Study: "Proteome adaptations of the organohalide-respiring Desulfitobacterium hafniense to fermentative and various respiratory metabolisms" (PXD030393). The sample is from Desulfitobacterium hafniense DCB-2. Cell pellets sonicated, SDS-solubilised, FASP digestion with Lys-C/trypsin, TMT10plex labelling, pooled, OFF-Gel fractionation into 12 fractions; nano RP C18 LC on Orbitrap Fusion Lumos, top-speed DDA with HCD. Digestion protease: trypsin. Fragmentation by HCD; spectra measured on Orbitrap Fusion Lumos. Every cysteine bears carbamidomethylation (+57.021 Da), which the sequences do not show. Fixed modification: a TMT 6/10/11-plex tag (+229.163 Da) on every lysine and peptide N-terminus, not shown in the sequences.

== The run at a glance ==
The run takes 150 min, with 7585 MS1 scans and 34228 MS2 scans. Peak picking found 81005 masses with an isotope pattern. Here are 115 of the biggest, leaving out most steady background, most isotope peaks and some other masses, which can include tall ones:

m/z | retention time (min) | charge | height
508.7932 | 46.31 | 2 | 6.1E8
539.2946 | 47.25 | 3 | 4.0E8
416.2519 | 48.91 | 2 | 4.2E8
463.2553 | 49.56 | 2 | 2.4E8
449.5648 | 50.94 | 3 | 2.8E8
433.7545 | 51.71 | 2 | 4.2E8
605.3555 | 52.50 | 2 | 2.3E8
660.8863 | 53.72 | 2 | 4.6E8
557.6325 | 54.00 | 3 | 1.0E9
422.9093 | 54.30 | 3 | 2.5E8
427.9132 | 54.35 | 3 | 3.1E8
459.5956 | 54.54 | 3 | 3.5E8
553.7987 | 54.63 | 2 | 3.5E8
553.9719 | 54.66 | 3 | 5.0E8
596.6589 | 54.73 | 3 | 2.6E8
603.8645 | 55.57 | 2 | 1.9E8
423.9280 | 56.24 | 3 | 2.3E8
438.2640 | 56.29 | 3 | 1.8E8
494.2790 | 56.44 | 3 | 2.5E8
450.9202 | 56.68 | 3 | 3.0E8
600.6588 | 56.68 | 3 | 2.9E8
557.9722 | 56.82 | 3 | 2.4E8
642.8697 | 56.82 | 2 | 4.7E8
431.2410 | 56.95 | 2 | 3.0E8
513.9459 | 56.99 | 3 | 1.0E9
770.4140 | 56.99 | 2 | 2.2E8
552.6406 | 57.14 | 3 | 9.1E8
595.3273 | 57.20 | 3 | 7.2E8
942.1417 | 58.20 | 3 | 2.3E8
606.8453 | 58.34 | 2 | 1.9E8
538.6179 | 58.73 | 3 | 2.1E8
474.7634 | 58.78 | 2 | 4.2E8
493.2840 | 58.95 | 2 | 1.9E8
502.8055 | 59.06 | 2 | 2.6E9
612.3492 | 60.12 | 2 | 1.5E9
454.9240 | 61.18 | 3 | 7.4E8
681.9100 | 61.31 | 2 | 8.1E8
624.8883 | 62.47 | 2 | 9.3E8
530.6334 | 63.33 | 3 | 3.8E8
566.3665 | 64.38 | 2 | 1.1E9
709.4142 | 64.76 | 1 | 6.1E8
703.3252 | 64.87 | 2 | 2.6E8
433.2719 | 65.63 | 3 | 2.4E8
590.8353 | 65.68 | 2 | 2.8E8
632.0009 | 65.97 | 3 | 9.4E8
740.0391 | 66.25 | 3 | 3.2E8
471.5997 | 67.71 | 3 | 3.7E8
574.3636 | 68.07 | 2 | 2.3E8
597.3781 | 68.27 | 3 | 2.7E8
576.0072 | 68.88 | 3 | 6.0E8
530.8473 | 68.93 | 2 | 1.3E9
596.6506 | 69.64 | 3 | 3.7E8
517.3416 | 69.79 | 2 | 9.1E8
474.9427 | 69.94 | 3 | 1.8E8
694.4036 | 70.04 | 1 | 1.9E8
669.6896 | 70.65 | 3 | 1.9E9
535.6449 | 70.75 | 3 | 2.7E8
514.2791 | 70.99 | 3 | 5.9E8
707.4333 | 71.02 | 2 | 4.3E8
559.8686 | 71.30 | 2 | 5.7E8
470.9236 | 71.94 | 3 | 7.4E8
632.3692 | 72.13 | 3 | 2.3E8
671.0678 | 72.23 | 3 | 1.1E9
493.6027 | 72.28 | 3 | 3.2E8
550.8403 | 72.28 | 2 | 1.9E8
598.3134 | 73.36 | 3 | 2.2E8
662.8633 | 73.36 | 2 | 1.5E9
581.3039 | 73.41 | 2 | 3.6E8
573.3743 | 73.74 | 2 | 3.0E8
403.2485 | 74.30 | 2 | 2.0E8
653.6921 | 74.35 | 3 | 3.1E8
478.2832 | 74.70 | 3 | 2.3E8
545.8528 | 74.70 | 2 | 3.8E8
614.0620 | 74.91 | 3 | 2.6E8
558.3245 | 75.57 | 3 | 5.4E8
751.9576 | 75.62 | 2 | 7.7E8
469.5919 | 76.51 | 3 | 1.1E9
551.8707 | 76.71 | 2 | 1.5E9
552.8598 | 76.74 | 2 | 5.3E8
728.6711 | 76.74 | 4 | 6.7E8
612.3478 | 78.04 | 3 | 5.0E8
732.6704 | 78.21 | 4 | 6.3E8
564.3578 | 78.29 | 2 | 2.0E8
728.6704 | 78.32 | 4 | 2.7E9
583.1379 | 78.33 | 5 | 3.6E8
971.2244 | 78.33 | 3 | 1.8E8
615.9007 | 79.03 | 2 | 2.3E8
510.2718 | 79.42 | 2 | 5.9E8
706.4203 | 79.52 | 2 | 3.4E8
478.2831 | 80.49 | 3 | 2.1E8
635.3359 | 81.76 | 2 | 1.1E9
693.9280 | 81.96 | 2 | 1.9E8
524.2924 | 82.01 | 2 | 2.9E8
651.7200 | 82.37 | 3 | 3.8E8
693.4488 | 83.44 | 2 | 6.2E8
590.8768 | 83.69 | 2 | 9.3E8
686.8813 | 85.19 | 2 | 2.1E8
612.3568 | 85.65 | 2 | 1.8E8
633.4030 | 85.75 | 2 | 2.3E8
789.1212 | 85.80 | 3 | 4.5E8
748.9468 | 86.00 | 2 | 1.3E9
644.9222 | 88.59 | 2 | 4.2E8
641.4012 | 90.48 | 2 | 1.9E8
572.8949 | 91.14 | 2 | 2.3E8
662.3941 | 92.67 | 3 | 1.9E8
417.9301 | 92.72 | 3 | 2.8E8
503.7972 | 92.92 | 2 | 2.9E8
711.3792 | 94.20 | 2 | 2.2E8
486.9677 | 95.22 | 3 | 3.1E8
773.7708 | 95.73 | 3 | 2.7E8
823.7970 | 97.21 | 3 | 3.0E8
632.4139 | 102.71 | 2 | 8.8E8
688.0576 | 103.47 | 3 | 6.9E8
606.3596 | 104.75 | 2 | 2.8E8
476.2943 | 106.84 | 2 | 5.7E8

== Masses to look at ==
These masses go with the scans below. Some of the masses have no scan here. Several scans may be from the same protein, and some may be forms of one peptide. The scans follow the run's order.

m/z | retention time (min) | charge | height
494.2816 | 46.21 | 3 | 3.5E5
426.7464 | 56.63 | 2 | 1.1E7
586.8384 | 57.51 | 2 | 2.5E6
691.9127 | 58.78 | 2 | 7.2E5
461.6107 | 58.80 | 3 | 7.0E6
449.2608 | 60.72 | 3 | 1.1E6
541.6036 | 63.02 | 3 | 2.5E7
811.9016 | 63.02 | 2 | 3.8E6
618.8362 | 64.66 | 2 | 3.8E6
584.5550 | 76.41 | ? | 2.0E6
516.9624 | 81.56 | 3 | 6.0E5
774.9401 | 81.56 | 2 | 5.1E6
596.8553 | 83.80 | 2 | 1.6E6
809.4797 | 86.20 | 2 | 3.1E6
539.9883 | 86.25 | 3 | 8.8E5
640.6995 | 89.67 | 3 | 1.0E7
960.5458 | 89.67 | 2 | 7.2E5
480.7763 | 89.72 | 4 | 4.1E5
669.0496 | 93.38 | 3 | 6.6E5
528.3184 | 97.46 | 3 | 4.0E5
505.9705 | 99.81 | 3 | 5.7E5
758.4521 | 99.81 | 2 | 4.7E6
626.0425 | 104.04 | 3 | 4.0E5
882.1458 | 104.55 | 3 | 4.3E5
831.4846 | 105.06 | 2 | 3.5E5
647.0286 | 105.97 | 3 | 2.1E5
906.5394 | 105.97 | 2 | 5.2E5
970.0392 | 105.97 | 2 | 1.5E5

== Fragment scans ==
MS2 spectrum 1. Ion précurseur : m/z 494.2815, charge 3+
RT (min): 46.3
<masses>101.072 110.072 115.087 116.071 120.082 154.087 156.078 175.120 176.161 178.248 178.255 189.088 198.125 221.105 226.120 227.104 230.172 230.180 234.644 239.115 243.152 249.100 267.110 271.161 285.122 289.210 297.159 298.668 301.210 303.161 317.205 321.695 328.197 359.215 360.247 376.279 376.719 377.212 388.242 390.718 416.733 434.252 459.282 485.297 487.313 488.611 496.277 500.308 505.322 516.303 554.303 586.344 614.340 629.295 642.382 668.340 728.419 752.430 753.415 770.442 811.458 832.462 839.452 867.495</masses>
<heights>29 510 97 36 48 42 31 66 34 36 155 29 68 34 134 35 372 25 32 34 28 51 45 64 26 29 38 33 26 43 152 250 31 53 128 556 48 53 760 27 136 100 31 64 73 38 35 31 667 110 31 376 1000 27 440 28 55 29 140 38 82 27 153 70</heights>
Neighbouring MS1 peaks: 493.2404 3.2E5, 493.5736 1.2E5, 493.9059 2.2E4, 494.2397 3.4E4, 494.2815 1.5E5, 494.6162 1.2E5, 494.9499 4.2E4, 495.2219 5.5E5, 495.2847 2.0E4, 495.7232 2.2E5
Sequences that fit:
- SAPEPQHEK, near certain, 99%
Assigned peaks: 614.340 = b4 | 388.242 = b2 | 505.322 = y2 | 376.279 = y1 | 110.072 = immonium H | 642.382 = y3 | 586.344 = a4 | 230.172 = whole tag | 321.695 = y3++ | 839.452 = b6 | 317.205 = b1 | 753.415 = y4-NH3 | 226.120 = int(PQ) | 360.247 = a2 | 434.252 = y5++ | 811.458 = a6 | 487.313 = y2-H2O | 867.495 = y5 | 198.125 = int(PQ-CO) | 485.297 = b3 | 377.212 = y4-NH3++ | 249.100 = int(HE-H2O) | 376.719 = y4-H2O++ | 267.110 = int(HE) | 770.442 = y4 | 227.104 = int(PE) | 239.115 = int(HE-CO) | 289.210 = a1 | 101.072 = immonium Q | 752.430 = y4-H2O

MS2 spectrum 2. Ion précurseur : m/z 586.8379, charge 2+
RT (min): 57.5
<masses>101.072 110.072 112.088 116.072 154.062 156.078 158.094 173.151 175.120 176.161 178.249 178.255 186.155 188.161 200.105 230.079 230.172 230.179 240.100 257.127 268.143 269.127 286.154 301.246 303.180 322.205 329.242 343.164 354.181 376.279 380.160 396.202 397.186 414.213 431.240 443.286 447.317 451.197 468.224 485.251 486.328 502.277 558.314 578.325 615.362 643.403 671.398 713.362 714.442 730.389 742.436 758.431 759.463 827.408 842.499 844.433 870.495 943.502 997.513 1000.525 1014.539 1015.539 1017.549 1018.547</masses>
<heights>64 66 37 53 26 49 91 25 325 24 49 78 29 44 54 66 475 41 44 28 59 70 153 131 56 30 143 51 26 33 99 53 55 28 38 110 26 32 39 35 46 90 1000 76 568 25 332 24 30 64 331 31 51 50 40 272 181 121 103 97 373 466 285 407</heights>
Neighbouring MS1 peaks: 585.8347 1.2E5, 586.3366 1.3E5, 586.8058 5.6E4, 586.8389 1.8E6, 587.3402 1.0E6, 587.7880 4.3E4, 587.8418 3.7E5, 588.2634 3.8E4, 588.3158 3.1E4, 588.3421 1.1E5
Sequences that fit:
- VNDIAQQR, near certain, 99%
Assigned peaks: 558.314 = b3 | 615.362 = y5 | 230.172 = whole tag | 671.398 = b4 | 742.436 = b5 | 175.120 = y1 | 844.433 = y7 | 870.495 = b6 | 286.154 = y2-NH3 | 329.242 = b1 | 301.246 = a1 | 443.286 = b2 | 158.094 = y1-NH3 | 502.277 = y4 | 578.325 = prec-NH3++ | 230.079 = int(ND) | 730.389 = y6 | 101.072 = immonium Q | 303.180 = y2 | 200.105 = int(AQ) | 343.164 = int(NDI) | 827.408 = y7-NH3 | 842.499 = a6 | 431.240 = y3 | 112.088 = immonium R-NH3 | 485.251 = y4-NH3 | 714.442 = a5 | 257.127 = int(QQ) | 414.213 = y3-NH3 | 643.403 = a4 | 713.362 = y6-NH3

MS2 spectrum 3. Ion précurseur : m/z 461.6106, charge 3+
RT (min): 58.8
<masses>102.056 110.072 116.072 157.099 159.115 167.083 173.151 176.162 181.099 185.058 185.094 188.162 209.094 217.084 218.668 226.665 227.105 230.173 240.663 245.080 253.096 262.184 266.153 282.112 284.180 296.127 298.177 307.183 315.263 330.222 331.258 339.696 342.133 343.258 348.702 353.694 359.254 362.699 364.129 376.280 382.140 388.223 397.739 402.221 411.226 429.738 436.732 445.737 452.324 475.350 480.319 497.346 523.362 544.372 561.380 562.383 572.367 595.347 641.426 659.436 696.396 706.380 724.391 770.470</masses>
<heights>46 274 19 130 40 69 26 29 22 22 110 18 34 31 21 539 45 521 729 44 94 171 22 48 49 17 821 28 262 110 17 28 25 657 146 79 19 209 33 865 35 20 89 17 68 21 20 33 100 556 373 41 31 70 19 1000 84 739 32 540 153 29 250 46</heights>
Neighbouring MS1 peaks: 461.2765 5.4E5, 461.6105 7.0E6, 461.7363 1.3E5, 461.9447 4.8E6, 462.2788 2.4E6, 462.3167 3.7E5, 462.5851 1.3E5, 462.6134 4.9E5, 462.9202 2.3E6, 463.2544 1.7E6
Sequences that fit:
- IHDEPSVK, near certain, 99%
Assigned peaks: 562.383 = y3 | 376.280 = y1 | 298.177 = b3++ | 595.347 = b3 | 240.663 = b2++ | 343.258 = b1 | 475.350 = y2 | 659.436 = y4 | 230.173 = whole tag | 480.319 = b2 | 110.072 = immonium H | 315.263 = a1 | 724.391 = b4 | 362.699 = b4++ | 696.396 = a4 | 157.099 = int(PS-CO) | 185.094 = int(PS) | 330.222 = y4++ | 452.324 = a2 | 253.096 = int(HD) | 353.694 = b4-H2O++ | 544.372 = y3-H2O | 167.083 = int(PS-H2O) | 411.226 = b5++ | 102.056 = immonium E | 770.470 = y5-H2O | 227.105 = int(EP) | 245.080 = int(DE) | 382.140 = int(HDE) | 209.094 = int(EP-H2O) | 445.737 = b6-H2O++ | 364.129 = int(HDE-H2O) | 641.426 = y4-H2O | 217.084 = int(DE-CO) | 706.380 = b4-H2O | 342.133 = int(DEP) | 359.254 = y1-NH3 | 402.221 = b5-H2O++

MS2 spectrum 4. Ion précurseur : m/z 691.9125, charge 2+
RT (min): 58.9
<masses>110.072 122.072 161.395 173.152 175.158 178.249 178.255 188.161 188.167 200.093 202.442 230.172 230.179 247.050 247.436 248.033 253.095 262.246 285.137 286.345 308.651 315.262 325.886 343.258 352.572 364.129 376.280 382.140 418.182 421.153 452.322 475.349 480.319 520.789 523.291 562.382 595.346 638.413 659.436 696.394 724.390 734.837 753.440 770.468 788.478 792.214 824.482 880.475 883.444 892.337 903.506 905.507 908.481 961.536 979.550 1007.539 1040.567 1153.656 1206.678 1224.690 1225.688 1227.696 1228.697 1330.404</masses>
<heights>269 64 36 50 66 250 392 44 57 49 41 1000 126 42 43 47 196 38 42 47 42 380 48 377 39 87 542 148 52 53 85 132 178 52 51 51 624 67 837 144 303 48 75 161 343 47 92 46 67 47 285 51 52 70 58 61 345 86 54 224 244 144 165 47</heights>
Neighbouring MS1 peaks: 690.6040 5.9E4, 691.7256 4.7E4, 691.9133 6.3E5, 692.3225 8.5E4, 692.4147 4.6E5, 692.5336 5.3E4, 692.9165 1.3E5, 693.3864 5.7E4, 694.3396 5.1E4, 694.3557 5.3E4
Same neutral mass as scan 3, in a different charge state and at about the same time. Recurring here: that scan's b1, b2, b3, b4, y1, y2, y3 and y4.
Sequences that fit:
- IHDEPSVK, near certain, 99%
Assigned peaks: 230.172 = whole tag | 659.436 = y4 | 595.346 = b3 | 376.280 = y1 | 315.262 = a1 | 343.258 = b1 | 1040.567 = y7 | 788.478 = y5 | 724.390 = b4 | 903.506 = y6 | 110.072 = immonium H | 253.095 = int(HD) | 480.319 = b2 | 770.468 = y5-H2O | 382.140 = int(HDE) | 696.394 = a4 | 475.349 = y2 | 364.129 = int(HDE-H2O) | 452.322 = a2 | 1007.539 = b7 | 979.550 = a7 | 520.789 = y7++ | 908.481 = b6 | 562.382 = y3

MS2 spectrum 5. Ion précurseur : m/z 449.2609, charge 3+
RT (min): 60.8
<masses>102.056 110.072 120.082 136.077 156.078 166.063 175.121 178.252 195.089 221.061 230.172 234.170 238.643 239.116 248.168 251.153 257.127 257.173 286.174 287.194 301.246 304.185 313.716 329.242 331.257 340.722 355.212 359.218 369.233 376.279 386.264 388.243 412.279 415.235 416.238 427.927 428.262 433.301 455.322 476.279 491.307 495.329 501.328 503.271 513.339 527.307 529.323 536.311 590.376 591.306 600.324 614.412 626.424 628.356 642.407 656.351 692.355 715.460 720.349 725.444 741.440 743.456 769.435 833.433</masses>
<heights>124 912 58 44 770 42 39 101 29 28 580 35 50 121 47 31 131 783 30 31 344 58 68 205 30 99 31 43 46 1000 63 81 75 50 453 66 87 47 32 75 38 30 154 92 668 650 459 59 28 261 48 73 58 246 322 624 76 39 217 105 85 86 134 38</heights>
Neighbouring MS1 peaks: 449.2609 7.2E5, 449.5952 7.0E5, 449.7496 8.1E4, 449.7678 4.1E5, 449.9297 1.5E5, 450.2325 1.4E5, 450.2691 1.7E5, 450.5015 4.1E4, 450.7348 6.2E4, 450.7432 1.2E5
Sequences that fit:
- VM(ox)DEIHK, near certain, 99%
Assigned peaks: 376.279 = y1 | 110.072 = immonium H | 257.173 = y2++ | 513.339 = y2 | 527.307 = b3-CH4SO | 656.351 = b4-CH4SO | 230.172 = whole tag | 301.246 = a1 | 591.306 = b3 | 720.349 = b4 | 329.242 = b1 | 769.435 = b5-CH4SO | 102.056 = immonium E | 428.262 = prec-CH4SO+++ 13C | 692.355 = a4 | 412.279 = b2-CH4SO | 476.279 = b2 | 313.716 = y3++ | 427.927 = prec-CH4SO+++ | 626.424 = y3 | 369.233 = y4-H2O++ | 833.433 = b5 | 251.153 = int(IH) | 495.329 = y2-H2O

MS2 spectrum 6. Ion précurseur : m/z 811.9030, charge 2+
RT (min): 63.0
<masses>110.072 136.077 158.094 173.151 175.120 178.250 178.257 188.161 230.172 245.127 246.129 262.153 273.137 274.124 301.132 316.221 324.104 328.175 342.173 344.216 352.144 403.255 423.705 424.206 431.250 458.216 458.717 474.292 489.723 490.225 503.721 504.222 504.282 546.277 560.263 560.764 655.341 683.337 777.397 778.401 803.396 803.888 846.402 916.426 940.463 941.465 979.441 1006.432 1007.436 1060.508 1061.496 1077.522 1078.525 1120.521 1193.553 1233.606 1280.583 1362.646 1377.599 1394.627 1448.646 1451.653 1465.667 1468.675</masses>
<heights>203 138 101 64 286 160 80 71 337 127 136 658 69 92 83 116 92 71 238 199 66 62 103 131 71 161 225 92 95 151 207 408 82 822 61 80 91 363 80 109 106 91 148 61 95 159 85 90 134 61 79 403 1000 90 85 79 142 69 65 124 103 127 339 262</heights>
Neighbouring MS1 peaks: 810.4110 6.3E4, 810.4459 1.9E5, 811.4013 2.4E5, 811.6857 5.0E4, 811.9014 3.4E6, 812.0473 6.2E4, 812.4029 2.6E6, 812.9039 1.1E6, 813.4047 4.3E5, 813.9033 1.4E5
Sequences that fit:
- NSDHYCILESR, near certain, 99%
Assigned peaks: 546.277 = b3 | 262.153 = y2 | 1077.522 = y8 | 683.337 = b4 | 230.172 = whole tag | 175.120 = y1 | 503.721 = b6++ | 110.072 = immonium H | 344.216 = b1 | 846.402 = b5 | 136.077 = immonium Y | 246.129 = int(CI-CO) | 245.127 = y2-NH3 | 316.221 = a1 | 423.705 = b5++ | 158.094 = y1-NH3 | 940.463 = y7 | 274.124 = int(CI) | 324.104 = int(YC) | 655.341 = a4 | 1006.432 = b6 | 301.132 = int(HY) | 504.282 = y4 | 560.764 = b7++ 13C | 777.397 = y6 | 431.250 = b2 | 273.137 = int(HY-CO) | 403.255 = a2 | 560.263 = b7++

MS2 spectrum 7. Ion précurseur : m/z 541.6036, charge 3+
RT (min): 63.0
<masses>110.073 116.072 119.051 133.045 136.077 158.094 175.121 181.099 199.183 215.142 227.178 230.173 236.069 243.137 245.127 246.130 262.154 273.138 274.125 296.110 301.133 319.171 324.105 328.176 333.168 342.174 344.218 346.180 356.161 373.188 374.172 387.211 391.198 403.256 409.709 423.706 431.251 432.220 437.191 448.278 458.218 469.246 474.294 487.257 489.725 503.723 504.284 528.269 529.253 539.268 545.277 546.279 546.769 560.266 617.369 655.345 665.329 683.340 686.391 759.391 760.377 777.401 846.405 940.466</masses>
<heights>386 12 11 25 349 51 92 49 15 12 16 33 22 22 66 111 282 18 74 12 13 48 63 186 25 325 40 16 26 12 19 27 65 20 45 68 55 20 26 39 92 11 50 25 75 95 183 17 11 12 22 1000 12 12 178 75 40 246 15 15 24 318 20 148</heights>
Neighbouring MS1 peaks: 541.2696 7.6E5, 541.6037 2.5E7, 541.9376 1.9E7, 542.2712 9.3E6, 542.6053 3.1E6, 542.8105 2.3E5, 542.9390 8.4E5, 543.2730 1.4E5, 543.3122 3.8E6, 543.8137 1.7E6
The same neutral mass as scan 6, at another charge and at about the same time. Recurring here: scan 6's b5++, b6++, b7++, y1, y2, y4, y6 and y7.
Sequences that fit:
- NSDHYCILESR, near certain, 99%
Assigned peaks: 546.279 = b3 | 110.073 = immonium H | 136.077 = immonium Y | 342.174 = b4++ | 777.401 = y6 | 262.154 = y2 | 683.340 = b4 | 504.284 = y4 | 617.369 = y5 | 940.466 = y7 | 246.130 = int(CI-CO) | 503.723 = b6++ | 175.121 = y1 | 655.345 = a4 | 274.125 = int(CI) | 423.706 = b5++ | 245.127 = y2-NH3 | 391.198 = y3 | 324.105 = int(YC) | 431.251 = b2 | 158.094 = y1-NH3 | 665.329 = b4-H2O | 344.218 = b1 | 230.173 = whole tag | 387.211 = int(CIL) | 437.191 = int(YCI) | 487.257 = y4-NH3 | 333.168 = b4-H2O++ | 133.045 = immonium C(cam) | 760.377 = y6-NH3 | 243.137 = int(LE) | 846.405 = b5 | 403.256 = a2 | 374.172 = y3-NH3 | 273.138 = int(HY-CO) | 528.269 = b3-H2O | 227.178 = int(IL) | 759.391 = y6-H2O | 199.183 = int(IL-CO) | 301.133 = int(HY) | 215.142 = int(LE-CO) | 373.188 = y3-H2O | 539.268 = y8++ | 296.110 = int(YC-CO) | 560.266 = b7++ | 529.253 = b3-NH3

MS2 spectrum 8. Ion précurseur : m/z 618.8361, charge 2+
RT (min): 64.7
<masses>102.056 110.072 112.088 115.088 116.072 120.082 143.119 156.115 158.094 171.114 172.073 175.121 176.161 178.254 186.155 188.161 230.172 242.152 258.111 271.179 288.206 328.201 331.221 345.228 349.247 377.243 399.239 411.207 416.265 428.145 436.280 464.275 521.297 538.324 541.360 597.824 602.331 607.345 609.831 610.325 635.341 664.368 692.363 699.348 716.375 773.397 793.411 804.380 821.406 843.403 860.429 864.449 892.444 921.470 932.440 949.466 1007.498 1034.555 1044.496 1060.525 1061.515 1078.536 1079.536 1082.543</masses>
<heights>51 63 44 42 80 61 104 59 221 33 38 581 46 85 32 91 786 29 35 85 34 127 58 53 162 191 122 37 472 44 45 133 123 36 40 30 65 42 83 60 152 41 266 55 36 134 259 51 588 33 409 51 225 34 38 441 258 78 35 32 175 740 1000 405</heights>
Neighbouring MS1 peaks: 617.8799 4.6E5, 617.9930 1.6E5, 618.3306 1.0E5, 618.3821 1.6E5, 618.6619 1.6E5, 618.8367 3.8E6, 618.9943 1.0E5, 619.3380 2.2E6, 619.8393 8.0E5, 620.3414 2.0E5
Sequences that fit:
- FSGNGEAGLR, near certain, 99%
Assigned peaks: 230.172 = whole tag | 821.406 = b6 | 175.121 = y1 | 416.265 = y4 | 949.466 = b8 | 860.429 = y9 | 692.363 = b5 | 793.411 = a6 | 892.444 = b7 | 158.094 = y1-NH3 | 377.243 = b1 | 349.247 = a1 | 635.341 = b4 | 773.397 = y8 | 464.275 = b2 | 328.201 = y3-NH3 | 521.297 = b3 | 399.239 = y4-NH3 | 143.119 = int(GL-CO) | 271.179 = y2-NH3 | 609.831 = prec-H2O++ | 602.331 = y6 | 120.082 = immonium F | 610.325 = prec-NH3++ | 699.348 = y7-NH3 | 345.228 = y3 | 864.449 = a7 | 102.056 = immonium E | 804.380 = b6-NH3 | 436.280 = a2 | 112.088 = immonium R-NH3 | 607.345 = a4 | 664.368 = a5 | 932.440 = b8-NH3 | 172.073 = int(GN) | 716.375 = y7 | 258.111 = int(GEA) | 921.470 = a8 | 288.206 = y2 | 171.114 = int(GL) | 843.403 = y9-NH3 | 242.152 = int(AGL)

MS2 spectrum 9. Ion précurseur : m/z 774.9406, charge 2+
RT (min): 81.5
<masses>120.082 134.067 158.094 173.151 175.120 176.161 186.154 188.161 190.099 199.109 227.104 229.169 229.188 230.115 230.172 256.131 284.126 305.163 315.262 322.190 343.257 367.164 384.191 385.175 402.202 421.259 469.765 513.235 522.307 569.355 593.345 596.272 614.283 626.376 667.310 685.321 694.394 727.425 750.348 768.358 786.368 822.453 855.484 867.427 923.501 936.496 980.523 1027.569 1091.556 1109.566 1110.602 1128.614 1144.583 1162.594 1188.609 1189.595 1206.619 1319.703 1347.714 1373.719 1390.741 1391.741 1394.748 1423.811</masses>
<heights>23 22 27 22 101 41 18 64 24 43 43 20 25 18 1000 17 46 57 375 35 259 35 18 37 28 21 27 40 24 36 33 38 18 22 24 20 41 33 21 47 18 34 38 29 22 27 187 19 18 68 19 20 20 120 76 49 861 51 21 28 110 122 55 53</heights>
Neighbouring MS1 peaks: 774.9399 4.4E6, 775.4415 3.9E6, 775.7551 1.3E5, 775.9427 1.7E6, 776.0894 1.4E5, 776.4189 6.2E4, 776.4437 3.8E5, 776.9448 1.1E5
Sequences that fit:
- IPEGTQTATVFR, near certain, 99%
Assigned peaks: 230.172 = whole tag | 1206.619 = y11 | 315.262 = a1 | 343.257 = b1 | 980.523 = y9 | 175.120 = y1 | 1188.609 = y11-H2O | 1109.566 = y10 | 305.163 = y2-NH3 | 1189.595 = y11-NH3 | 284.126 = int(PEG) | 227.104 = int(PE) | 199.109 = int(PE-CO) | 694.394 = y6 | 513.235 = int(PEGTQ) | 855.484 = b6 | 385.175 = int(PEGT) | 569.355 = b3 | 322.190 = y2 | 822.453 = y7 | 727.425 = b5 | 593.345 = y5 | 402.202 = int(TQTA) | 158.094 = y1-NH3 | 522.307 = y4 | 120.082 = immonium F | 626.376 = b4 | 923.501 = y8 | 421.259 = y3 | 1128.614 = b9 | 1110.602 = b9-H2O | 1027.569 = b8 | 614.283 = int(PEGTQT) | 1091.556 = y10-H2O | 230.115 = int(TQ)

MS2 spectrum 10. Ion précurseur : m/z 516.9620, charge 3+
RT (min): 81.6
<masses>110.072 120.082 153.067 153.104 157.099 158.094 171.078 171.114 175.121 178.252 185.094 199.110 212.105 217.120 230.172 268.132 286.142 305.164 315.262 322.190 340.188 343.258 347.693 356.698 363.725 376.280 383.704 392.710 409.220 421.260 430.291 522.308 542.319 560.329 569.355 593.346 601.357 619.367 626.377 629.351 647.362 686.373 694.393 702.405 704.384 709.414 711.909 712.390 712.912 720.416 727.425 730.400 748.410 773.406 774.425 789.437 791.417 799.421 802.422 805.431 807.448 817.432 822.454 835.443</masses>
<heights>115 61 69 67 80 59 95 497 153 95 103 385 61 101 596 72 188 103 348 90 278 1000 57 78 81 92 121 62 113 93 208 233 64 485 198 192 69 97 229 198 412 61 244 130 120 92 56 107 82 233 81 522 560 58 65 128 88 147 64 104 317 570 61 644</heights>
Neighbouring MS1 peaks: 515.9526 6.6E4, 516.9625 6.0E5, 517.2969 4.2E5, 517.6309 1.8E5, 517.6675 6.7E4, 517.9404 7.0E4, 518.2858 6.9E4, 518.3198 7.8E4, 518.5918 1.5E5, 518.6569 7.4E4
Same neutral mass as scan 9, in a different charge state and at about the same time. Recurring here: scan 9's b5, y1, y2, y3, y4, y5, y6 and y7.
Sequences that fit:
- IPEGTQTATVFR, near certain, 99%
Assigned peaks: 343.258 = b1 | 230.172 = whole tag | 315.262 = a1 | 694.393 = y6 | 522.308 = y4 | 626.377 = b4 | 569.355 = b3 | 593.346 = y5 | 175.121 = y1 | 805.431 = y7-NH3 | 305.164 = y2-NH3 | 421.260 = y3 | 709.414 = b5-H2O | 322.190 = y2 | 727.425 = b5 | 822.454 = y7 | 120.082 = immonium F | 158.094 = y1-NH3

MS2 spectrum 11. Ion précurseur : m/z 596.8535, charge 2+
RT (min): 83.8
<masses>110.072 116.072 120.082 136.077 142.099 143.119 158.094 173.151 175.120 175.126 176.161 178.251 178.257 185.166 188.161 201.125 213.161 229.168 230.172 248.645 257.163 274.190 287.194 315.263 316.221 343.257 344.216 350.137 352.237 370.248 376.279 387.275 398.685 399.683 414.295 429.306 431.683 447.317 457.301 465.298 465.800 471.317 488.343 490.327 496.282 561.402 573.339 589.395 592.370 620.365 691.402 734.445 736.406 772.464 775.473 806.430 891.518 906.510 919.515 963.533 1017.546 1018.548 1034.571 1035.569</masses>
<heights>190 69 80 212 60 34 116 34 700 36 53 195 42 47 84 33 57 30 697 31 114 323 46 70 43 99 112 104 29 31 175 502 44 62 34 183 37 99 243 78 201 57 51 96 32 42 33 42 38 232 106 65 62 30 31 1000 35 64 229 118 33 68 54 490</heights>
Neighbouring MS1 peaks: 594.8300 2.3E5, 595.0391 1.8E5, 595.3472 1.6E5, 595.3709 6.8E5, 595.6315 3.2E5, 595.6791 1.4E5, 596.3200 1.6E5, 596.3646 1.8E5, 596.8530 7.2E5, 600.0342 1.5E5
Sequences that fit:
- GGIYADLVR, near certain, 99%
Assigned peaks: 806.430 = b6 | 175.120 = y1 | 230.172 = whole tag | 387.275 = y3 | 274.190 = y2 | 457.301 = b3 | 620.365 = b4 | 919.515 = b7 | 136.077 = immonium Y | 429.306 = a3 | 158.094 = y1-NH3 | 257.163 = y2-NH3 | 344.216 = b2 | 691.402 = b5 | 350.137 = int(YAD) | 906.510 = y8 | 736.406 = y6 | 213.161 = int(LV) | 185.166 = int(LV-CO) | 287.194 = b1 | 316.221 = a2 | 592.370 = a4 | 891.518 = a7 | 573.339 = y5 | 370.248 = y3-NH3

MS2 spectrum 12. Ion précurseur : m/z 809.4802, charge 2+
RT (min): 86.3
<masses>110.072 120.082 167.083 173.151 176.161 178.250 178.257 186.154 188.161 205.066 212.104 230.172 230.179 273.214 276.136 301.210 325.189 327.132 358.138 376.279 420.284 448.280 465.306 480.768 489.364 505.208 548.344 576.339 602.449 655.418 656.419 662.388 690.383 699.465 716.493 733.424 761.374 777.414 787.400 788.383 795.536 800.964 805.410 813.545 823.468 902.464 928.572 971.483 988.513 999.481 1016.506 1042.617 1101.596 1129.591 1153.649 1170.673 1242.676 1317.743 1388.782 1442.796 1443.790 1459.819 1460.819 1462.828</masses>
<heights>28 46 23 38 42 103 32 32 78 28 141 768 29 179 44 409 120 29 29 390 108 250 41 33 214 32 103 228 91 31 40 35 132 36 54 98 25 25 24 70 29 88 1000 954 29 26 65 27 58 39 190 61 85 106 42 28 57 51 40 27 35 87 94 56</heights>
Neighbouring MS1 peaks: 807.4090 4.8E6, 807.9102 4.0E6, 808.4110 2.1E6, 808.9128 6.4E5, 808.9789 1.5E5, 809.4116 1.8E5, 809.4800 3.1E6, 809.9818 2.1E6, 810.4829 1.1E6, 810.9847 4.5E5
Sequences that fit:
- AFQNDPNLLK, near certain, 99%
Assigned peaks: 805.410 = b5 | 813.545 = y5 | 230.172 = whole tag | 301.210 = b1 | 376.279 = y1 | 448.280 = b2 | 576.339 = b3 | 489.364 = y2 | 1016.506 = b7 | 273.214 = a1 | 212.104 = int(PN) | 690.383 = b4 | 325.189 = int(PNL) | 420.284 = a2 | 1129.591 = b8 | 548.344 = a3 | 602.449 = y3 | 800.964 = prec-NH3++ | 1101.596 = a8 | 788.383 = b5-NH3 | 928.572 = y6 | 1042.617 = y7 | 988.513 = a7 | 1242.676 = b9 | 716.493 = y4 | 1317.743 = y9 | 120.082 = immonium F | 276.136 = int(FQ) | 1153.649 = y8-NH3 | 999.481 = b7-NH3 | 699.465 = y4-NH3 | 662.388 = a4 | 505.208 = int(FQND) | 358.138 = int(QND) | 327.132 = int(NDP) | 1170.673 = y8 | 902.464 = b6 | 777.414 = a5 | 787.400 = b5-H2O

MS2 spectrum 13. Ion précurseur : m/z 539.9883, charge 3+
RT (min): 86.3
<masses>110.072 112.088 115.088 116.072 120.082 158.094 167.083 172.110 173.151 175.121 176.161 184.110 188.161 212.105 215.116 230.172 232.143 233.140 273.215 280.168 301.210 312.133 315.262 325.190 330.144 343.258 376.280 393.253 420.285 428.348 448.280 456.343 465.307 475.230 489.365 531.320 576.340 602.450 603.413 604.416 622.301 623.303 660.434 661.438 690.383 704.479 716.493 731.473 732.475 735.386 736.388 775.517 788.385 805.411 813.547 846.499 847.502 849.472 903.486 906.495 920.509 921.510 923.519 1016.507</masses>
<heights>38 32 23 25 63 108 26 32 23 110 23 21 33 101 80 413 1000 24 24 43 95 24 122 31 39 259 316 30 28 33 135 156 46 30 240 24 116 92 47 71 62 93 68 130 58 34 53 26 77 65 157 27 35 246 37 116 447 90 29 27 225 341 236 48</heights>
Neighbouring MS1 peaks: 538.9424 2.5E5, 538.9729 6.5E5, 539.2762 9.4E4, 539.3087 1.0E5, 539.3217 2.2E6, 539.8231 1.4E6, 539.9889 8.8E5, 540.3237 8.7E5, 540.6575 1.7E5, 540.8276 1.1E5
Same neutral mass as scan 12, in a different charge state and at about the same time. The peaks in common include that scan's b4, b5, b7, y1, y2, y3, y4 and y5.
Sequences that fit:
- AFQNDPNLLK, near certain, 99%
Assigned peaks: 230.172 = whole tag | 376.280 = y1 | 805.411 = b5 | 489.365 = y2 | 448.280 = b2 | 576.340 = b3 | 301.210 = b1 | 602.450 = y3 | 120.082 = immonium F | 690.383 = b4 | 716.493 = y4 | 1016.507 = b7 | 813.547 = y5 | 788.385 = b5-NH3 | 325.190 = int(PNL) | 420.285 = a2 | 273.215 = a1
Another precursor seems to contribute: LIFGADGR (2+), giving 175.121 = y1 | 232.143 = y2 | 456.343 = b2 | 475.230 = y5 | 603.413 = b3 | 622.301 = y6 | 660.434 = b4 | 731.473 = b5 | 735.386 = y7 | 846.499 = b6

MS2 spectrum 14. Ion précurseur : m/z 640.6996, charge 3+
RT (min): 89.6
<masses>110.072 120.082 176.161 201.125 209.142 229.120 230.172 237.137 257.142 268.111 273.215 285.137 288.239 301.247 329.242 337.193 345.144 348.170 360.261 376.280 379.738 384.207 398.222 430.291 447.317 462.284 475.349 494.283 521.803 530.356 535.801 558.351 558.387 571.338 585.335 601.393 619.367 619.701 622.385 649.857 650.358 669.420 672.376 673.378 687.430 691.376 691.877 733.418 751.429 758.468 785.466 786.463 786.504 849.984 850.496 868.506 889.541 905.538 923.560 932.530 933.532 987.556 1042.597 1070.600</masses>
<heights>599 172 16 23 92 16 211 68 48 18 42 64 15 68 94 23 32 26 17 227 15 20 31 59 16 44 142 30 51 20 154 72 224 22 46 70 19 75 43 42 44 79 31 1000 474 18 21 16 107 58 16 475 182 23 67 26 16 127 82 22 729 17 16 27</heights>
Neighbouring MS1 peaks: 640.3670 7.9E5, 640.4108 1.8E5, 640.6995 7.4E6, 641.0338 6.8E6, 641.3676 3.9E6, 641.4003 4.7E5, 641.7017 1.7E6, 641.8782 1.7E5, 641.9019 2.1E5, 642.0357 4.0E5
Sequences that fit:
- VTQDIFHVEM(ox)VK, near certain, 99%
Assigned peaks: 673.378 = b4 | 933.532 = b6 | 110.072 = immonium H | 786.463 = b5 | 687.430 = y4-CH4SO | 376.280 = y1 | 558.387 = y3-CH4SO | 230.172 = whole tag | 786.504 = y5-CH4SO | 120.082 = immonium F | 535.801 = b7++ | 475.349 = y2 | 905.538 = a6 | 751.429 = y4 | 329.242 = b1 | 209.142 = int(HV-CO) | 923.560 = y6-CH4SO | 558.351 = b3 | 237.137 = int(HV) | 301.247 = a1 | 850.496 = y5 | 285.137 = int(FH) | 430.291 = b2 | 758.468 = a5 | 257.142 = int(FH-CO) | 585.335 = b8++ | 650.358 = b9++ 13C | 462.284 = y6-CH4SO++ | 622.385 = y3 | 649.857 = b9++ | 345.144 = int(TQD) | 398.222 = int(IFH) | 494.283 = y6++ | 1070.600 = b7 | 201.125 = int(DI-CO) | 384.207 = int(FHV) | 530.356 = a3 | 619.367 = prec-CH4SO+++ | 987.556 = y6 | 1042.597 = a7 | 733.418 = y4-H2O | 229.120 = int(DI)

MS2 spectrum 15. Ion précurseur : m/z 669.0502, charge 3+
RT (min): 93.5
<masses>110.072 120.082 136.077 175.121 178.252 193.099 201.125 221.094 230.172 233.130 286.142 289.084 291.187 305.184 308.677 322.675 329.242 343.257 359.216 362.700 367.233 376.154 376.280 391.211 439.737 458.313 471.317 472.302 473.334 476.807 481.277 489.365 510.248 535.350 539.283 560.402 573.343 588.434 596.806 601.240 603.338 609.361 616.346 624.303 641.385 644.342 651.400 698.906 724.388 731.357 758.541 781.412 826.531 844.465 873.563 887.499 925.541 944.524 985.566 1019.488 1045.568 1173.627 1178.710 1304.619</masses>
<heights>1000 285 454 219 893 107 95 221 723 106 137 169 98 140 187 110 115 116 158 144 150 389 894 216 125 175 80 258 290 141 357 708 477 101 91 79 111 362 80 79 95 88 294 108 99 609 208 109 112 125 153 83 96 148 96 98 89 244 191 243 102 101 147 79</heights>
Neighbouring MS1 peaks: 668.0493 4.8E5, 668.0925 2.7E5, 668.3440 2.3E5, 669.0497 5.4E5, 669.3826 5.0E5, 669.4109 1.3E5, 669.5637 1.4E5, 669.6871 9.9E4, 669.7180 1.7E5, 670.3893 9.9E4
Sequences that fit:
- HNYPYDIDGLVIK, near certain, 99%
Assigned peaks: 110.072 = immonium H | 376.280 = y1 | 230.172 = whole tag | 489.365 = y2 | 644.342 = b3 | 510.248 = b6++ | 136.077 = immonium Y | 376.154 = int(PYD) | 588.434 = y3 | 481.277 = b2 | 616.346 = a3 | 1019.488 = b6 | 758.541 = y5 | 367.233 = b1 | 286.142 = int(IDG) | 322.675 = b3++ | 624.303 = b8++ | 873.563 = y6 | 1304.619 = b9

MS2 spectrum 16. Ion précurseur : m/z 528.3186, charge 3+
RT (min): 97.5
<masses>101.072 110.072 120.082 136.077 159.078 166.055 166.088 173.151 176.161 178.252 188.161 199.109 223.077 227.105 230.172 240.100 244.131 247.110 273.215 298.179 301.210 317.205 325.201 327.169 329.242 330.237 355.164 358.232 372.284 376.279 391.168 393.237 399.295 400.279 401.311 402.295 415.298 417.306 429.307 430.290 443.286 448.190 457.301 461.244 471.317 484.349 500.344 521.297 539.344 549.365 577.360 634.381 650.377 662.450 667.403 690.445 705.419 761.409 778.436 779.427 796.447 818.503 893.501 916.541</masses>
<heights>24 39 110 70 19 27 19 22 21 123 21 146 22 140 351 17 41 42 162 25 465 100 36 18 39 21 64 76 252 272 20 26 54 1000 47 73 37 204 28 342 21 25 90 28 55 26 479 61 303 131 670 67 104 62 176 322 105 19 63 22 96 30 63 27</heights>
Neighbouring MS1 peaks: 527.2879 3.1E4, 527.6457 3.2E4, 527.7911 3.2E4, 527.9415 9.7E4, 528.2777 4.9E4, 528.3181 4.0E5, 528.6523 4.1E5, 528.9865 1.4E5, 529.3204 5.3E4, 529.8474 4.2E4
Sequences that fit:
- SLFLPEQYK, near certain, 99%
Assigned peaks: 577.360 = b3 | 230.172 = whole tag | 430.290 = b2 | 690.445 = b4 | 539.344 = y2 | 376.279 = y1 | 667.403 = y3 | 549.365 = a3 | 120.082 = immonium F | 650.377 = y3-NH3 | 317.205 = b1 | 796.447 = y4 | 402.295 = a2 | 136.077 = immonium Y | 355.164 = int(PEQ) | 778.436 = y4-H2O | 893.501 = y5 | 662.450 = a4 | 916.541 = b6 | 101.072 = immonium Q | 779.427 = y4-NH3

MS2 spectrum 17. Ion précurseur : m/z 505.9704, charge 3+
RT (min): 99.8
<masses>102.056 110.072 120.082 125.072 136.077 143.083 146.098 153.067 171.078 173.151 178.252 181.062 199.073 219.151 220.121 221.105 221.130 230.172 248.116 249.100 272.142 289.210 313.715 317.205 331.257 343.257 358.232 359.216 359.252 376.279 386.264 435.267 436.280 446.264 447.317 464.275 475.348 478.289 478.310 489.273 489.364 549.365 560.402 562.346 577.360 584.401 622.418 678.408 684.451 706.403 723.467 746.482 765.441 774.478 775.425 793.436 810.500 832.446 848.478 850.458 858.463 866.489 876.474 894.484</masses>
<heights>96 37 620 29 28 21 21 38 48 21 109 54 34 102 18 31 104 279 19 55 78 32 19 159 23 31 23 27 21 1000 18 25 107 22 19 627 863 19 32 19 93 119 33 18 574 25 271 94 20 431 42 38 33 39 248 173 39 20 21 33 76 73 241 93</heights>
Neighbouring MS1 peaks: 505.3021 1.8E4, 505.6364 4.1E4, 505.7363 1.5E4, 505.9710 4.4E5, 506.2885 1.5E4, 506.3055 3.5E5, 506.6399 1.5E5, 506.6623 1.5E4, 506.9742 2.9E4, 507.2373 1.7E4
Sequences that fit:
- SFLESTFVK, near certain, 99%
Assigned peaks: 376.279 = y1 | 475.348 = y2 | 464.275 = b2 | 120.082 = immonium F | 577.360 = b3 | 706.403 = b4 | 230.172 = whole tag | 622.418 = y3 | 775.425 = b5-H2O | 876.474 = b6-H2O | 793.436 = b5 | 317.205 = b1 | 549.365 = a3 | 436.280 = a2 | 102.056 = immonium E | 678.408 = a4 | 894.484 = b6 | 866.489 = a6 | 723.467 = y4 | 810.500 = y5 | 765.441 = a5 | 289.210 = a1 | 446.264 = b2-H2O | 359.252 = y1-NH3

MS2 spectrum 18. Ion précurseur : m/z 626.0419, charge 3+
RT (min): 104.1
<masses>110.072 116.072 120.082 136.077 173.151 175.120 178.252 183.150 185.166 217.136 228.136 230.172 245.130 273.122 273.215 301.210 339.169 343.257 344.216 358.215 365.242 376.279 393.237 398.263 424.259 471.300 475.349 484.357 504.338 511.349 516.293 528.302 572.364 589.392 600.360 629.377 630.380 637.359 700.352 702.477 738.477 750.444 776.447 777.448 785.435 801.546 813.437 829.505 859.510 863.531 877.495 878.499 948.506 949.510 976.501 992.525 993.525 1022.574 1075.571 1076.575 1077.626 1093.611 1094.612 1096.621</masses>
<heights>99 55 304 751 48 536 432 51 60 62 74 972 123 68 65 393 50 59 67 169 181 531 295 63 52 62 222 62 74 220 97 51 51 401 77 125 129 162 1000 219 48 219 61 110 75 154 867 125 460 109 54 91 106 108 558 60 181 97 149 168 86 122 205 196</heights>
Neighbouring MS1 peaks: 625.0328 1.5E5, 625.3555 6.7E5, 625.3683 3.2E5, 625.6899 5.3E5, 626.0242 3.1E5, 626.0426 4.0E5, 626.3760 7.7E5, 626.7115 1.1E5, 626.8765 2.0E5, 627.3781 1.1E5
Sequences that fit:
- GGPSGDLYVVLNVK, near certain, 99%
Assigned peaks: 700.352 = b6 | 230.172 = whole tag | 813.437 = b7 | 136.077 = immonium Y | 976.501 = b8 | 376.279 = y1 | 589.392 = y3 | 475.349 = y2 | 702.477 = y4 | 1076.575 = b9 13C | 801.546 = y5 | 1075.571 = b9 | 949.510 = a8 13C | 948.506 = a8 | 344.216 = b2 | 572.364 = y3-NH3 | 528.302 = b4

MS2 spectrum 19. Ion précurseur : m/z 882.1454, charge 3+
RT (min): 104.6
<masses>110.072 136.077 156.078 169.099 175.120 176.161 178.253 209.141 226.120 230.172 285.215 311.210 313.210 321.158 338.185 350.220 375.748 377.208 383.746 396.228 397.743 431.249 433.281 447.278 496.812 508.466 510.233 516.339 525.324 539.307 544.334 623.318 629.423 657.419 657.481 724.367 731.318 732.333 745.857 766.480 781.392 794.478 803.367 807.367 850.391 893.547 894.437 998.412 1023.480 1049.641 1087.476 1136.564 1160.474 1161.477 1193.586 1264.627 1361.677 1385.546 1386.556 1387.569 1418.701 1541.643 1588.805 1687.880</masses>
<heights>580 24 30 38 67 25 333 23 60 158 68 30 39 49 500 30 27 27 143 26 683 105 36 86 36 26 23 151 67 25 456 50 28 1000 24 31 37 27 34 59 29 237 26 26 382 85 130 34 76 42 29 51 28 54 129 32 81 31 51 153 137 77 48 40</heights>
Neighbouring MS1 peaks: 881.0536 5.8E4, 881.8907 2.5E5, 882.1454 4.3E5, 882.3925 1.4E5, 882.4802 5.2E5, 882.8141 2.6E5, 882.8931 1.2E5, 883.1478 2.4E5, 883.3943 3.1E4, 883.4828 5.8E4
Sequences that fit:
- SNILHVVGLGPAGLESM(ox)TLGDYR, near certain, 99%
Assigned peaks: 657.419 = b4 | 397.743 = b5++ | 110.072 = immonium H | 338.185 = y2 | 544.334 = b3 | 794.478 = b5 | 230.172 = whole tag | 516.339 = a3 | 1418.701 = y14-CH4SO | 894.437 = y8-CH4SO | 1193.586 = y11-CH4SO | 431.249 = b2 | 447.278 = b6++ | 893.547 = b6 | 1361.677 = y13-CH4SO | 1023.480 = y9-CH4SO | 175.120 = y1 | 525.324 = b8++ | 226.120 = int(GPA) | 766.480 = a5 | 1136.564 = y10-CH4SO | 623.318 = y5 | 321.158 = y2-NH3 | 1588.805 = y16-CH4SO | 1049.641 = b8 | 1687.880 = y17-CH4SO | 169.099 = int(PA) | 496.812 = b7++ | 1264.627 = y12-CH4SO | 724.367 = y6 | 350.220 = int(LHV) | 1087.476 = y9 | 629.423 = a4 | 136.077 = immonium Y | 510.233 = y4

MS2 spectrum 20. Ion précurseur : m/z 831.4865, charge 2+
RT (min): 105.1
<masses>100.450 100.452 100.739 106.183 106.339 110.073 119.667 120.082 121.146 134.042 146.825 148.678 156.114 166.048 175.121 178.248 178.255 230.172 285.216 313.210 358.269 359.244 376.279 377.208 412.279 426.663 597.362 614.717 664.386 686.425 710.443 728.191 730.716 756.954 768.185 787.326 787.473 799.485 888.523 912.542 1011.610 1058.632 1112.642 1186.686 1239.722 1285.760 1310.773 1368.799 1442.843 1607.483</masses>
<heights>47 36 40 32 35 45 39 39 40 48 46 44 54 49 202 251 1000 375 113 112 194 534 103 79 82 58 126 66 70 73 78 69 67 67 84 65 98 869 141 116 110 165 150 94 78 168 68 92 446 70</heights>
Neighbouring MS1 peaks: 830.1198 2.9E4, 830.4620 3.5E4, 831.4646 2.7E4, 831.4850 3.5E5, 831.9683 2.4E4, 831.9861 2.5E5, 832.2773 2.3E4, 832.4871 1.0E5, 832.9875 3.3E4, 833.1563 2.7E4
Sequences that fit:
- M(ox)VQGLTTVIDAIR, near certain, 99%
Assigned peaks: 799.485 = prec-CH4SO++ | 359.244 = y3 | 230.172 = whole tag | 175.121 = y1 | 1285.760 = y12 | 1058.632 = y10 | 888.523 = y8 | 597.362 = b4-CH4SO | 912.542 = b7-CH4SO | 1011.610 = b8-CH4SO | 787.473 = y7 | 1186.686 = y11 | 412.279 = b2-CH4SO | 377.208 = b1 | 710.443 = b5-CH4SO | 1239.722 = b10-CH4SO | 686.425 = y6

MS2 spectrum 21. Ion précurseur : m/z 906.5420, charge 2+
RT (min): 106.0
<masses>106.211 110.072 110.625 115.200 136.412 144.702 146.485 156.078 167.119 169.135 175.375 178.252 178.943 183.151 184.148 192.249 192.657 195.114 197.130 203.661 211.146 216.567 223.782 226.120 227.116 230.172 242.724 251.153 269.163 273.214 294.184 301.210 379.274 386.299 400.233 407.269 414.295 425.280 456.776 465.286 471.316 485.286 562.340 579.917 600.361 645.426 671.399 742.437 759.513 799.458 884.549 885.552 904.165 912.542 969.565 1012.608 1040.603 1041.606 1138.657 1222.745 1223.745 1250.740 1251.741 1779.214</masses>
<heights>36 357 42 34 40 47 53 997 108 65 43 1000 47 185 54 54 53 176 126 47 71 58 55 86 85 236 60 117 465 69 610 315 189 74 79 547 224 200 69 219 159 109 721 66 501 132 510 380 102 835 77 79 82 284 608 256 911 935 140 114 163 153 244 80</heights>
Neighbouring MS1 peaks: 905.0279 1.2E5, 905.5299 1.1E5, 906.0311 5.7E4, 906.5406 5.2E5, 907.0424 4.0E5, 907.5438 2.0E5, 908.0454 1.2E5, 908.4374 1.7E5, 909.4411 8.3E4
Sequences that fit:
- AIGEAAGLGAPLPPVLH, near certain, 99%
Assigned peaks: 156.078 = y1 | 1041.606 = b10 13C | 1040.603 = b10 | 799.458 = b7 | 562.340 = y5 | 294.184 = int(PPV) | 969.565 = b9 | 407.269 = int(LPPV) | 671.399 = b5 | 600.361 = b4 | 269.163 = y2 | 742.437 = b6 | 110.072 = immonium H | 301.210 = b1 | 912.542 = b8 | 1012.608 = a10 | 230.172 = whole tag | 414.295 = b2 | 465.286 = y4 | 183.151 = int(PL-CO) | 195.114 = int(PP) | 1223.745 = a12 13C | 471.316 = b3 | 1250.740 = b12 | 197.130 = int(PV) | 251.153 = y2-H2O | 1222.745 = a12 | 167.119 = int(PP-CO) | 226.120 = int(GAP) | 885.552 = a8 13C | 884.549 = a8 | 386.299 = a2 | 211.146 = int(PL) | 273.214 = a1 | 169.135 = int(PV-CO)

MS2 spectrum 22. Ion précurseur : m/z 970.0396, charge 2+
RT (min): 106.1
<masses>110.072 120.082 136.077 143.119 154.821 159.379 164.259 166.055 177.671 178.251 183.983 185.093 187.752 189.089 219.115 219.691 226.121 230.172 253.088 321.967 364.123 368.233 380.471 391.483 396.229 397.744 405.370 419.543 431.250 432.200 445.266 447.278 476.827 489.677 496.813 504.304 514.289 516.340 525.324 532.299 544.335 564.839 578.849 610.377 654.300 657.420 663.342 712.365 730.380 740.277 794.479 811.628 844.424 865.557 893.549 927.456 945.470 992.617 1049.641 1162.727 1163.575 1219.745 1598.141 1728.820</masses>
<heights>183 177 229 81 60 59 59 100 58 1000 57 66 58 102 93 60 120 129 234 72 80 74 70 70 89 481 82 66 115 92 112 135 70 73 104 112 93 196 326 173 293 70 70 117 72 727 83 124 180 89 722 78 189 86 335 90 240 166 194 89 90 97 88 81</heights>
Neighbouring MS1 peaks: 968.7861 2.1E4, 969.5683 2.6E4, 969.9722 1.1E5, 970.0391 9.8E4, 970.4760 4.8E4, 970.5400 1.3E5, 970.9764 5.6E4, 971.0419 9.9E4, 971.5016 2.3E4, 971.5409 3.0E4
Against scan 19, this peptide measures about 705.35 Da lighter. Shared peaks include that scan's b2, b3, b4, b5, b6, b8 and b8++.
Sequences that fit:
- SNILHVVGLGPAGLESM(ox), near certain, 99%
Assigned peaks: 657.420 = b4 | 794.479 = b5 | 893.549 = b6 | 525.324 = b8++ | 544.335 = b3 | 253.088 = y2 | 516.340 = a3 | 1049.641 = b8 | 110.072 = immonium H | 992.617 = b7 | 230.172 = whole tag | 226.121 = int(GPA) | 610.377 = b10++ | 431.250 = b2 | 189.089 = y2-CH4SO | 166.055 = y1 | 1219.745 = b10 | 1162.727 = b9 | 865.557 = a6 | 364.123 = y3-H2O

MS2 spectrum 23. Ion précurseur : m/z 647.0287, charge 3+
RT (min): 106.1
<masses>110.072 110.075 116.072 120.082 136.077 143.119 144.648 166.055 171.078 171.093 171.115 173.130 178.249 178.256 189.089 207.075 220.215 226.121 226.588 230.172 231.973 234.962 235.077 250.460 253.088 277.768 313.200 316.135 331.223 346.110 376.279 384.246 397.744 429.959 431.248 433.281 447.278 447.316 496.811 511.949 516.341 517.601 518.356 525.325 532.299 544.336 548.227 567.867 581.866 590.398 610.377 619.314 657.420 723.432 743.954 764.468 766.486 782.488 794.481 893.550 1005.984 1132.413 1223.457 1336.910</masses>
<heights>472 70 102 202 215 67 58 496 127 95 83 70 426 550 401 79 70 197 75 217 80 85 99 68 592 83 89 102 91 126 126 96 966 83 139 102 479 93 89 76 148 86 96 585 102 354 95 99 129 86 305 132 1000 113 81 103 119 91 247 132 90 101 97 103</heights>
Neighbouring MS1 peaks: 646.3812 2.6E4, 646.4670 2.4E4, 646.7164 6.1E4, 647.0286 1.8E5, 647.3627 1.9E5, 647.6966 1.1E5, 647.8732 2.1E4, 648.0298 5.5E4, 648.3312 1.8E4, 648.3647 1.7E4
The same neutral mass as scan 22, in a different charge state and at about the same time. Recurring here: scan 22's b3, b4, b5, b6, b8++, b10++, y1 and y2.
Sequences that fit:
- SNILHVVGLGPAGLESM(ox), near certain, 99%
Assigned peaks: 657.420 = b4 | 397.744 = b5++ | 253.088 = y2 | 525.325 = b8++ | 166.055 = y1 | 447.278 = b6++ | 110.072 = immonium H | 189.089 = y2-CH4SO | 544.336 = b3 | 610.377 = b10++ | 794.481 = b5 | 230.172 = whole tag | 226.121 = int(GPA) | 516.341 = a3 | 431.248 = b2 | 893.550 = b6 | 581.866 = b9++ | 766.486 = a5 | 235.077 = y2-H2O | 496.811 = b7++ | 171.115 = int(GL) | 143.119 = int(GL-CO)

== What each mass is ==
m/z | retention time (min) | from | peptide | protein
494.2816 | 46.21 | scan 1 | SAPEPQHEK | Carbon monoxide dehydrogenase (B8FX59)
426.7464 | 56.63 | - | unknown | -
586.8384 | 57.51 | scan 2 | VNDIAQQR | ligA
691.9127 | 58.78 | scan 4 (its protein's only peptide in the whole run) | IHDEPSVK | YibE/F family protein (B8FUH3) (rests on one peptide)
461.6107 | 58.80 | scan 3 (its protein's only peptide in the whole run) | IHDEPSVK | YibE/F family protein (B8FUH3) (rests on one peptide)
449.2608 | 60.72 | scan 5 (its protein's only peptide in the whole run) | VM(ox)DEIHK | Nitrate reductase (B8FUX1) (rests on one peptide)
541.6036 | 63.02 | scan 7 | NSDHYCILESR | CRISPR-associated protein TM1801 (B8FSK8)
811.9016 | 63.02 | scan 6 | NSDHYCILESR | CRISPR-associated protein TM1801 (B8FSK8)
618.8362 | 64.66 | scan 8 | FSGNGEAGLR | dnaJ
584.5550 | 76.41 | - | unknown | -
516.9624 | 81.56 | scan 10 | IPEGTQTATVFR | dnaJ
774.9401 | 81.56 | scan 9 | IPEGTQTATVFR | dnaJ
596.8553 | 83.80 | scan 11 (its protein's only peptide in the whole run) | GGIYADLVR | ABC transporter related (B8G1N4) (rests on one peptide)
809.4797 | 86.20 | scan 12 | AFQNDPNLLK | O-antigen polymerase (B8FWI1)
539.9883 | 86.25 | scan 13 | AFQNDPNLLK | O-antigen polymerase (B8FWI1)
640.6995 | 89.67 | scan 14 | VTQDIFHVEM(ox)VK | Carbon monoxide dehydrogenase (B8FX59)
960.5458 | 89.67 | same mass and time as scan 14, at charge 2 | VTQDIFHVEM(ox)VK | Carbon monoxide dehydrogenase (B8FX59)
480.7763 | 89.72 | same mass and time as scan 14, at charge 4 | VTQDIFHVEM(ox)VK | Carbon monoxide dehydrogenase (B8FX59)
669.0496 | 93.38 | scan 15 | HNYPYDIDGLVIK | ligA
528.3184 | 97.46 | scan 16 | SLFLPEQYK | O-antigen polymerase (B8FWI1)
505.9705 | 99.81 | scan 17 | SFLESTFVK | CRISPR-associated protein TM1801 (B8FSK8)
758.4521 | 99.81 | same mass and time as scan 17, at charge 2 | SFLESTFVK | CRISPR-associated protein TM1801 (B8FSK8)
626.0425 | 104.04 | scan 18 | GGPSGDLYVVLNVK | dnaJ
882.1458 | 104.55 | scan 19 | SNILHVVGLGPAGLESM(ox)TLGDYR | MazG family protein (B8FZC0)
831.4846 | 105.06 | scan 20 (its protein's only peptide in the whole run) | M(ox)VQGLTTVIDAIR | Recombinase (B8FZY9) (rests on one peptide)
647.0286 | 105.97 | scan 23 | SNILHVVGLGPAGLESM(ox) | MazG family protein (B8FZC0)
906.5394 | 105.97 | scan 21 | AIGEAAGLGAPLPPVLH | Carbon monoxide dehydrogenase (B8FX59)
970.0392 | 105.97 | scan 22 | SNILHVVGLGPAGLESM(ox) | MazG family protein (B8FZC0)

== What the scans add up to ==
- Scans 1, 14 and 21: 3 peptides of Carbon monoxide dehydrogenase (Dhaf_0882, B8FX59). These scans cover residues 450-461, 505-521 and 554-562 of its 635 residues.
- Scans 2 and 15: 2 peptides of DNA ligase (ligA, B8FP44). These scans cover residues 272-292 of its 659 residues.
- Scans 6, 7 and 17: 2 peptides of CRISPR-associated protein TM1801 (Dhaf_2185, B8FSK8). These scans cover residues 72-82 and 104-112 of its 294 residues.
- Scans 8, 9, 10 and 18: 3 peptides of Chaperone protein DnaJ (dnaJ, B8FUN3). These scans cover residues 232-255 and 297-308 of its 377 residues.
- Scans 12, 13 and 16: 2 peptides of O-antigen polymerase (Dhaf_4478, B8FWI1). These scans cover residues 77-86 and 185-193 of its 608 residues.
- Scans 19, 22 and 23: 2 peptides of MazG family protein (Dhaf_0134, B8FZC0). These scans cover residues 2-24 of its 493 residues.